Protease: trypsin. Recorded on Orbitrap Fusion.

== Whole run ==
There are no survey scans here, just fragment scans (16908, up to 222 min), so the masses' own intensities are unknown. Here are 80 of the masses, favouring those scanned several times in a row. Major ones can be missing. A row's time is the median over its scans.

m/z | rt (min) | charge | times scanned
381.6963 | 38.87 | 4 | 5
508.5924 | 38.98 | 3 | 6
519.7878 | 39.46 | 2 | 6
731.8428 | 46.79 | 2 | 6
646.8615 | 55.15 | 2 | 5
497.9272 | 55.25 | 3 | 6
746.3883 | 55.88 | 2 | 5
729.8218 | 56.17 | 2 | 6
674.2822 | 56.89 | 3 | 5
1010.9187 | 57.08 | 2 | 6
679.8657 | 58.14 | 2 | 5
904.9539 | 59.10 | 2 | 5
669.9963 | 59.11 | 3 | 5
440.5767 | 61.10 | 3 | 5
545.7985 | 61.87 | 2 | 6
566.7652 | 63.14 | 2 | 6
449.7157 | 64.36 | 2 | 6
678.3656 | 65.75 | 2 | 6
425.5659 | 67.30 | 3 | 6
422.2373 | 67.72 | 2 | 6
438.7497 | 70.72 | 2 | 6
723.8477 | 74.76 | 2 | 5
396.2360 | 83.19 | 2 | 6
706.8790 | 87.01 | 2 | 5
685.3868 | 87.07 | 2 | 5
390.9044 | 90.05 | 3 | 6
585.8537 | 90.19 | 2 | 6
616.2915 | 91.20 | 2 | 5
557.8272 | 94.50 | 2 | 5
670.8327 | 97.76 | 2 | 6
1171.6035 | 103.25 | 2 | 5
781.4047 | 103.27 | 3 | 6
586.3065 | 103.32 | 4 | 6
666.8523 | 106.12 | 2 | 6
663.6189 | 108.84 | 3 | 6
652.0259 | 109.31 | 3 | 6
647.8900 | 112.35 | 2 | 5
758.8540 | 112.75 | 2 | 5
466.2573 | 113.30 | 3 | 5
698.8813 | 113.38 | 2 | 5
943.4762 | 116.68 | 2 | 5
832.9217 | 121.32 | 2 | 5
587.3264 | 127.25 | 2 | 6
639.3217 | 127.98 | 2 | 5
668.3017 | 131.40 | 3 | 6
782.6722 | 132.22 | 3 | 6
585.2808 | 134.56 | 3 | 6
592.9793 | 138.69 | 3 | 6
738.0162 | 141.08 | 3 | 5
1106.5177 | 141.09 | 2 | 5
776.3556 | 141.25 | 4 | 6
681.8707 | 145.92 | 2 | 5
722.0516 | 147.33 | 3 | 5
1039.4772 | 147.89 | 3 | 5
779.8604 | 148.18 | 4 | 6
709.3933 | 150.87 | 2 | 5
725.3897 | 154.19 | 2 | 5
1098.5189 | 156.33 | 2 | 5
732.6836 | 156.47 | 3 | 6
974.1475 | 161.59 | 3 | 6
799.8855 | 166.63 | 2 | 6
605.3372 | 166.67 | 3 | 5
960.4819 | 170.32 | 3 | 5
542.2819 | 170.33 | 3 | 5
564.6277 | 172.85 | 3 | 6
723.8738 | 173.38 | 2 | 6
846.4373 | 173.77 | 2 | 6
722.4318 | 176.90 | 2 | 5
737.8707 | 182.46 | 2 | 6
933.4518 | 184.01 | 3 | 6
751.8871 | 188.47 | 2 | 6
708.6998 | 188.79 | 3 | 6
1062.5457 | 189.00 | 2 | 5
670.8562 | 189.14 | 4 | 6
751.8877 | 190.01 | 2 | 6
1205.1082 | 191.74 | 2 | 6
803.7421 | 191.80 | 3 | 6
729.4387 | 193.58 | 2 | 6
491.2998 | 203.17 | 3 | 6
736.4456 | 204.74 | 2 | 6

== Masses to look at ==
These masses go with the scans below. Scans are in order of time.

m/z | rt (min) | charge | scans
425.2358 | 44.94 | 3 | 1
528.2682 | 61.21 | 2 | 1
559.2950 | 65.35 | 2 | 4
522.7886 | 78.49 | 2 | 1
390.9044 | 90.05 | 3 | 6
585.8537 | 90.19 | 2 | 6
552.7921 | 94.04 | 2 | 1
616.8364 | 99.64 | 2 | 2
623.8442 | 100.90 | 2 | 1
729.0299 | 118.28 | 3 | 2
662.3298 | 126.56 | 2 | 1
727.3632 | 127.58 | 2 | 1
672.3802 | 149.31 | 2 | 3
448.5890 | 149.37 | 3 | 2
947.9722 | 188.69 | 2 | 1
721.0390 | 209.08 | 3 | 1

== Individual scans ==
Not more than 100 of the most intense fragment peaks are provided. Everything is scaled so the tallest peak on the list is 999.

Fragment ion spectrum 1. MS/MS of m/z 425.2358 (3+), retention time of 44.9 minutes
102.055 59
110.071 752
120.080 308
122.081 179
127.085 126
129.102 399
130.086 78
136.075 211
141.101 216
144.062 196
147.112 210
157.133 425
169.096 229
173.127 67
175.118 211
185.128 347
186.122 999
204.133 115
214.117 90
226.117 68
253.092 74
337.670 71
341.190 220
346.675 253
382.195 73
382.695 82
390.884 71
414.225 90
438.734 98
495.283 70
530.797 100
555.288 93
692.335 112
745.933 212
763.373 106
Match: NVAIIAHVDHGK
Probability correct: 98%
What each peak is: 110.07 immonium H | 129.10 y1-H2O | 130.09 y1-NH3 | 147.11 y1 | 157.13 int(AI-CO) | 185.13 int(AI) | 186.12 a2 | 204.13 y2 | 214.12 b2 | 253.09 int(DH) | 337.67 y6-H2O++ | 341.19 y3 | 346.68 y6++ | 382.20 y7++ | 438.73 y8++ | 495.28 y9++ | 530.80 y10++ | 555.29 y5 | 692.34 y6 | 763.37 y7

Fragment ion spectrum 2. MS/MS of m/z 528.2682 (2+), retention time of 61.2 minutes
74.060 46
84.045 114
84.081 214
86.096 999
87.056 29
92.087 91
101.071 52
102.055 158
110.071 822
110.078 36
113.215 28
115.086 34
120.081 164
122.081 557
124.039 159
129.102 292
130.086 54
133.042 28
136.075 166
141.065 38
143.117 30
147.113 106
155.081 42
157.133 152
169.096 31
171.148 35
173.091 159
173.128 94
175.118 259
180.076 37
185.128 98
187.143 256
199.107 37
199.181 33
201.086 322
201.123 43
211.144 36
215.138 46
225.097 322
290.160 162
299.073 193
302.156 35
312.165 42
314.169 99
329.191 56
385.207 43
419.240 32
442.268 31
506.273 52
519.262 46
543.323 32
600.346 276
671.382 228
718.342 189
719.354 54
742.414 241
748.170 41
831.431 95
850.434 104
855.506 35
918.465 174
Match: HSLPDSIMR
Probability correct: 99%
What each peak is: 86.10 immonium L/I | 110.07 immonium H | 175.12 y1 | 225.10 b2 | 419.24 y3 | 506.27 y4 | 519.26 p-H2O++ | 718.34 y6 | 831.43 y7 | 918.47 y8

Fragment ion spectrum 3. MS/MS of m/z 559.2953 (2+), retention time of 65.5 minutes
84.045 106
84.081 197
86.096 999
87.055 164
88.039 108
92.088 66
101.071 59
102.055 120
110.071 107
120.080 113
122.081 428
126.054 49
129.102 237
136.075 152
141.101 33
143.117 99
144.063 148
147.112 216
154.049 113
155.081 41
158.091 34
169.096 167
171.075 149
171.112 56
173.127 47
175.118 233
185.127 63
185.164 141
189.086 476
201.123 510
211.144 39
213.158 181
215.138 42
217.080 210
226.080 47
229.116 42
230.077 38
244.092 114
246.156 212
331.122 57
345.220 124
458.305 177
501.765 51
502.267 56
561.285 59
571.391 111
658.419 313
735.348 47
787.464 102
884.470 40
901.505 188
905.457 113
Match: SENESLLVAR
Probability correct: 99%
What each peak is: 84.05 immonium E-H2O | 86.10 immonium L/I | 87.06 immonium N | 102.06 immonium E | 143.12 int(VA-CO) | 158.09 y1-NH3 | 171.11 int(VA) | 173.13 int(SL-CO) | 175.12 y1 | 185.16 int(LV-CO) | 189.09 a2 | 201.12 int(SL) | 213.16 int(LV) | 217.08 b2 | 226.08 int(EN-H2O) | 244.09 int(EN) | 246.16 y2 | 331.12 b3 | 345.22 y3 | 458.31 y4 | 571.39 y5 | 658.42 y6 | 787.46 y7 | 884.47 y8-NH3 | 901.51 y8

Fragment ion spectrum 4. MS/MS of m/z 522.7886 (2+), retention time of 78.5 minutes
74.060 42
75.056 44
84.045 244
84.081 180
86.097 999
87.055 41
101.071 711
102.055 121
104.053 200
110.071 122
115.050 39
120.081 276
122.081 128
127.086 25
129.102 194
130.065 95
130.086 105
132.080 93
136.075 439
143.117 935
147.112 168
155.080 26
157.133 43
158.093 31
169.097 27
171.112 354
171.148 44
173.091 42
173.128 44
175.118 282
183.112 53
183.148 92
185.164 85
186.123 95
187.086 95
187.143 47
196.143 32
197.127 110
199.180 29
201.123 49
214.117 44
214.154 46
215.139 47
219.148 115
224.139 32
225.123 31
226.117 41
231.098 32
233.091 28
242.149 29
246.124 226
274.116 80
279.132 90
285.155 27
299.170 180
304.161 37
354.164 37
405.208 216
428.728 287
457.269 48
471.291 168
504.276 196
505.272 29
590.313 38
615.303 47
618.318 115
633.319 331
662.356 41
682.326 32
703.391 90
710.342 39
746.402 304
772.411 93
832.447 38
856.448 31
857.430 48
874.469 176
Match: GIQLEVTER
Probability correct: 99%
What each peak is: 74.06 immonium T | 84.05 immonium E-H2O | 86.10 immonium L/I | 101.07 immonium Q | 102.06 immonium E | 143.12 a2 | 158.09 y1-NH3 | 171.11 b2 | 173.13 int(VT-CO) | 175.12 y1 | 183.11 int(VT-H2O) | 201.12 int(VT) | 214.15 int(IQ-CO) | 231.10 int(TE) | 242.15 int(IQ) | 299.17 b3 | 304.16 y2 | 405.21 y3 | 428.73 y7-H2O++ | 504.28 y4 | 615.30 y5-H2O | 633.32 y5 | 746.40 y6 | 856.45 y7-H2O | 857.43 y7-NH3 | 874.47 y7

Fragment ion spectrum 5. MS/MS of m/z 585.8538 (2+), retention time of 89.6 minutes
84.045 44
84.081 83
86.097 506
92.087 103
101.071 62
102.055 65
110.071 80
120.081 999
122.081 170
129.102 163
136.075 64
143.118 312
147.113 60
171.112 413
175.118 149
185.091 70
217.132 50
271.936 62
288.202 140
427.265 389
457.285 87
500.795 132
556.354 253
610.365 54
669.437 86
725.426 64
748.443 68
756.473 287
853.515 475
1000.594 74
Match: AVFPSIVGRPK
Probability correct: 99%
What each peak is: 84.08 immonium K-NH3 | 86.10 immonium L/I | 120.08 immonium F | 129.10 y1-H2O | 143.12 a2 | 147.11 y1 | 171.11 b2 | 185.09 int(PS) | 427.27 y8++ | 457.29 y4 | 500.80 y9++ | 556.35 y5 | 610.37 int(PSIVGR) | 669.44 y6 | 756.47 y7 | 853.52 y8 | 1000.59 y9

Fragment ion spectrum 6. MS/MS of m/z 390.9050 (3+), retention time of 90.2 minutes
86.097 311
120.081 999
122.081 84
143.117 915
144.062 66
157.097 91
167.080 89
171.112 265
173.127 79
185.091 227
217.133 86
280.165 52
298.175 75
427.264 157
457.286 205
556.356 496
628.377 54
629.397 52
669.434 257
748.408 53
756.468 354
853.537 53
Same neutral mass as scan 5, at another charge. Recurring here: that scan's b2, y4, y5, y6, y7 and y8++.
Match: AVFPSIVGRPK
Probability correct: 99%
What each peak is: 86.10 immonium L/I | 120.08 immonium F | 143.12 a2 | 157.10 int(VG) | 167.08 int(PS-H2O) | 171.11 b2 | 185.09 int(PS) | 280.17 int(PSI-H2O) | 298.18 int(PSI) | 427.26 y8++ | 457.29 y4 | 556.36 y5 | 669.43 y6 | 756.47 y7

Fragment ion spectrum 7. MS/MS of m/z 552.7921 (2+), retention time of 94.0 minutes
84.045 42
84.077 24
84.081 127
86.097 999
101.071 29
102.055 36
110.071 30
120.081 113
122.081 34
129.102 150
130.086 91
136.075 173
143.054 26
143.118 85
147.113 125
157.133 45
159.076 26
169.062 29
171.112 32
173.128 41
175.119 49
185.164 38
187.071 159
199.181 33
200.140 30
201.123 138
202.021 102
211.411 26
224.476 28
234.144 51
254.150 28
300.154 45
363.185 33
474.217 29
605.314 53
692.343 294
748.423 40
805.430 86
Match: EGLISLEESK
Probability correct: 99%
What each peak is: 84.05 immonium E-H2O | 84.08 immonium K-NH3 | 86.10 immonium L/I | 102.06 a1 | 129.10 y1-H2O | 130.09 y1-NH3 | 143.12 int(GL-CO) | 147.11 y1 | 159.08 a2 | 169.06 b2-H2O | 171.11 int(GL) | 173.13 int(IS-CO) | 187.07 b2 | 201.12 int(IS) | 234.14 y2 | 300.15 b3 | 363.19 y3 | 474.22 y4-H2O | 605.31 y5 | 692.34 y6 | 805.43 y7

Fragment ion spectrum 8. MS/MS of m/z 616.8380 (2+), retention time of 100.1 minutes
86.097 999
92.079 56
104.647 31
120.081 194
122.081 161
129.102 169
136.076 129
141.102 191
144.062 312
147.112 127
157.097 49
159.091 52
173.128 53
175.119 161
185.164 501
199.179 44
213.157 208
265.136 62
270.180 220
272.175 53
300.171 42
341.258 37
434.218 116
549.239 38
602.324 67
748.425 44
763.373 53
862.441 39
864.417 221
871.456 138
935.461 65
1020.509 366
Match: IVGVTTLDC(cam)VR
Probability correct: 99%
What each peak is: 86.10 immonium L/I | 129.10 int(VG-CO) | 157.10 int(VG) | 175.12 y1 | 185.16 a2 | 213.16 b2 | 270.18 b3 | 434.22 y3 | 549.24 y4 | 763.37 y6 | 864.42 y7 | 1020.51 y9

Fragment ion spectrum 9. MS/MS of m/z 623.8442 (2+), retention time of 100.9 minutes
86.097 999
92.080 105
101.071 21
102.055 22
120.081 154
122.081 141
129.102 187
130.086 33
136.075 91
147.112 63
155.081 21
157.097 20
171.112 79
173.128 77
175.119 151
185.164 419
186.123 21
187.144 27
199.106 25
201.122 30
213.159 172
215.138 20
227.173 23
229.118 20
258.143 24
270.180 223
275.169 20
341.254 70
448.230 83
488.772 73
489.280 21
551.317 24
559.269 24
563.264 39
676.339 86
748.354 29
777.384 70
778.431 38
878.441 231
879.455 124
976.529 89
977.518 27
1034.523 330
Relative to scan 8, this peptide measures about 14.01 Da heavier. The peaks in common include that scan's b2, b3 and y1. Shifted by that mass: scan 8's y3 to 448.23, y4 to 563.26, y6 to 777.38, y7 to 878.44, y9 to 1034.52.
Match: IVGVTTLDC(pam)VR
Probability correct: 75%
What each peak is: 86.10 immonium L/I | 129.10 int(VG-CO) | 157.10 int(VG) | 173.13 int(VT-CO) | 175.12 y1 | 185.16 a2 | 187.14 int(TL-CO) | 201.12 int(VT) | 213.16 b2 | 215.14 int(TL) | 229.12 int(LD) | 258.14 int(GVT) | 270.18 b3 | 448.23 y3 | 563.26 y4 | 676.34 y5 | 777.38 y6 | 878.44 y7 | 977.52 y8 | 1034.52 y9

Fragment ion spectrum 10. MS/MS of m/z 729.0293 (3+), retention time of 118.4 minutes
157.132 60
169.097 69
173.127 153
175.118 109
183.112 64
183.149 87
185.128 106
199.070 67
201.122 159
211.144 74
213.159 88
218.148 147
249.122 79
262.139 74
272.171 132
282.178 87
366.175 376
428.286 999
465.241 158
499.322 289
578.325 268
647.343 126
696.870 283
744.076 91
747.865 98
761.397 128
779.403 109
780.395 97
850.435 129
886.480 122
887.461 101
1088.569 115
Match: DIHVLSNASC(cam)TTNC(cam)LAPLAK
Probability correct: 99%
What each peak is: 157.13 int(LA-CO) | 169.10 int(AP) | 183.15 int(PL-CO) | 185.13 int(LA) | 201.12 a2 | 211.14 int(PL) | 213.16 int(VL) | 218.15 y2 | 282.18 int(LAP) | 366.18 b3 | 428.29 y4 | 465.24 b4 | 499.32 y5 | 578.33 b5 | 647.34 b6-H2O | 761.40 b7-H2O | 779.40 b7 | 850.44 b8 | 886.48 y8 | 1088.57 y10

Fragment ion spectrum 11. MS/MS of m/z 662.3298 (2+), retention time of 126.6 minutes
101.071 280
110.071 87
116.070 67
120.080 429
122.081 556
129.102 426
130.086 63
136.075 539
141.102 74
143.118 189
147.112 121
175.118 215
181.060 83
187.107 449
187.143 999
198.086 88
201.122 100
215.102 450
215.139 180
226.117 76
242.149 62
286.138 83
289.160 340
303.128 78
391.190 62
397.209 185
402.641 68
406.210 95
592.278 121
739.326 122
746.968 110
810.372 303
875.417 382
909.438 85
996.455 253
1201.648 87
Match: DVLSVAFSTDNR
Probability correct: 99%
What each peak is: 120.08 immonium F | 175.12 y1 | 187.11 a2 | 215.10 b2 | 289.16 y2 | 397.21 b4-H2O | 739.33 y6 | 810.37 y7 | 909.44 y8 | 996.46 y9

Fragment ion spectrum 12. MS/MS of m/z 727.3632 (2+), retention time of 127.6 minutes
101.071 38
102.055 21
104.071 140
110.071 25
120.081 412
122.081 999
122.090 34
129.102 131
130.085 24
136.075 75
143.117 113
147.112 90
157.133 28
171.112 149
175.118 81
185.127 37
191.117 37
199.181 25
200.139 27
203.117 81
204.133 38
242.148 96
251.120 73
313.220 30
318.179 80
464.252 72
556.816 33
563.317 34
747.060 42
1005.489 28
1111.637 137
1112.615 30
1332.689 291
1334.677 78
Match: VAFMDGNGVVM(ox)LGK
Probability correct: 99%
What each peak is: 120.08 immonium F | 129.10 y1-H2O | 130.09 y1-NH3 | 143.12 a2 | 147.11 y1 | 171.11 b2 | 204.13 y2 | 318.18 b3 | 464.25 y4 | 563.32 y5 | 1005.49 y10

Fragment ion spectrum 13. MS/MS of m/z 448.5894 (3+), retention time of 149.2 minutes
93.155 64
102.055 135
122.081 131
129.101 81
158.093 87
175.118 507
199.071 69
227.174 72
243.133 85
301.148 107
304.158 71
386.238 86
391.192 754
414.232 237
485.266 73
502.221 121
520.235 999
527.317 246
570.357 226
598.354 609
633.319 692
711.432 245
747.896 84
Match: VSGGLLAILESER
Probability correct: 99%
What each peak is: 102.06 immonium E | 158.09 y1-NH3 | 175.12 y1 | 227.17 int(LL) | 243.13 int(LE) | 301.15 b4 | 304.16 y2 | 386.24 a5 | 391.19 y3 | 414.23 b5 | 502.22 y4-H2O | 520.24 y4 | 527.32 b6 | 570.36 a7 | 598.35 b7 | 633.32 y5 | 711.43 b8

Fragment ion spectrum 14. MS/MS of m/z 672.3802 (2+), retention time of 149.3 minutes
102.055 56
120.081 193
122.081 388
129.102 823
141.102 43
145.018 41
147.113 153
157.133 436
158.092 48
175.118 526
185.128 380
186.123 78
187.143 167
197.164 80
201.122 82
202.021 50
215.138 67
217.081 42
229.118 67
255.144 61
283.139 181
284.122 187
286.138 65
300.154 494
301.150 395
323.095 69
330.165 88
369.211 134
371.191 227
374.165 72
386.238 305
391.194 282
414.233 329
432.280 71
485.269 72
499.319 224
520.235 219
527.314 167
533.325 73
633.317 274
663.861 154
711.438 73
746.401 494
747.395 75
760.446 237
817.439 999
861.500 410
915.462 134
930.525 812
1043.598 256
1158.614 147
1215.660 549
The same neutral mass as scan 13, at another charge and at about the same time. Shared peaks include scan 13's b4, b5, b6, b8, y1, y3, y4 and y5.
Match: VSGGLLAILESER
Probability correct: 99%
What each peak is: 102.06 immonium E | 157.13 int(LA-CO) | 158.09 y1-NH3 | 175.12 y1 | 185.13 int(LA) | 217.08 int(ES) | 283.14 b4-H2O | 301.15 b4 | 330.17 int(LES) | 374.17 y3-NH3 | 386.24 a5 | 391.19 y3 | 414.23 b5 | 499.32 a6 | 520.24 y4 | 527.31 b6 | 633.32 y5 | 663.86 p-NH3++ | 711.44 b8 | 746.40 y6 | 817.44 y7 | 930.53 y8 | 1043.60 y9

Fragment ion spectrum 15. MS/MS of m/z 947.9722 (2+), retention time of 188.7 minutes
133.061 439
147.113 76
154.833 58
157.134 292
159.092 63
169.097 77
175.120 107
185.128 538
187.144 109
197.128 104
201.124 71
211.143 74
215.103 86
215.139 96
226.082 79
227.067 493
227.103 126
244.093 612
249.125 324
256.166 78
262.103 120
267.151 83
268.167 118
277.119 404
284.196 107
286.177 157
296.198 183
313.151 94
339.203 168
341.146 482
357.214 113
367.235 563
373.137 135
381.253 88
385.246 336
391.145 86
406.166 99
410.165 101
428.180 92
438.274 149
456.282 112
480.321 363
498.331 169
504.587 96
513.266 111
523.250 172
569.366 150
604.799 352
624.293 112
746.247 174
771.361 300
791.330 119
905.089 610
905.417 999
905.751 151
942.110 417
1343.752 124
Match: AIVTLAPENSITFFEEN
Probability correct: 99%
What each peak is: 133.06 y1 | 157.13 a2 | 185.13 b2 | 244.09 y2-H2O | 262.10 y2 | 268.17 int(TLA-H2O) | 284.20 b3 | 286.18 int(TLA) | 341.15 int(PEN) | 367.24 b4-H2O | 373.14 y3-H2O | 385.25 b4 | 391.15 y3 | 428.18 int(PENS) | 480.32 b5-H2O | 498.33 b5 | 569.37 b6

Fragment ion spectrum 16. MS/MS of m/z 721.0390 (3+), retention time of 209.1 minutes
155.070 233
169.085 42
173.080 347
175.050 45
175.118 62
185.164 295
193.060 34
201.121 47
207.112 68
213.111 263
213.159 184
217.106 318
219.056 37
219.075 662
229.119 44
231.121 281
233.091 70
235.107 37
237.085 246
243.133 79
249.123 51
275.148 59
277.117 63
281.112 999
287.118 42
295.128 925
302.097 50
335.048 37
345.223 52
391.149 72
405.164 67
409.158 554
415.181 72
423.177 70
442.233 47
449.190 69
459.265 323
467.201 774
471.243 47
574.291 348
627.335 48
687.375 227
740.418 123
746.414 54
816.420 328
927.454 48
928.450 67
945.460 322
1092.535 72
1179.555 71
Match: VLLDEGLIESFEELDNGLR
Probability correct: 99%
What each peak is: 175.12 y1 | 185.16 a2 | 213.16 b2 | 302.10 int(DEG) | 345.22 y3 | 415.18 int(LDEG) | 442.23 y4-NH3 | 459.27 y4 | 471.24 int(LLDE) | 574.29 y5 | 627.34 b6 | 687.38 y6 | 740.42 b7 | 816.42 y7 | 927.45 y8-H2O | 945.46 y8 | 1092.54 y9 | 1179.56 y10

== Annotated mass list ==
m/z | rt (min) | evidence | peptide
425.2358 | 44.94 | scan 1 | NVAIIAHVDHGK
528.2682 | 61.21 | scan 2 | HSLPDSIMR
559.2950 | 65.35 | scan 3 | SENESLLVAR
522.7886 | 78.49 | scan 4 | GIQLEVTER
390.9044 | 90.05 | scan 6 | AVFPSIVGRPK
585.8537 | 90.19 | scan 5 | AVFPSIVGRPK
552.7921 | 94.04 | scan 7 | EGLISLEESK
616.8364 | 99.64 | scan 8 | IVGVTTLDC(cam)VR
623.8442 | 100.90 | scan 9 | IVGVTTLDC(pam)VR (uncertain)
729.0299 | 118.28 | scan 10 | DIHVLSNASC(cam)TTNC(cam)LAPLAK
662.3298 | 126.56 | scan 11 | DVLSVAFSTDNR
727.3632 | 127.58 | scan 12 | VAFMDGNGVVM(ox)LGK
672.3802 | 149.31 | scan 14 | VSGGLLAILESER
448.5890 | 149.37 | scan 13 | VSGGLLAILESER
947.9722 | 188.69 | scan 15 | AIVTLAPENSITFFEEN
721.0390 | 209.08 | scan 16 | VLLDEGLIESFEELDNGLR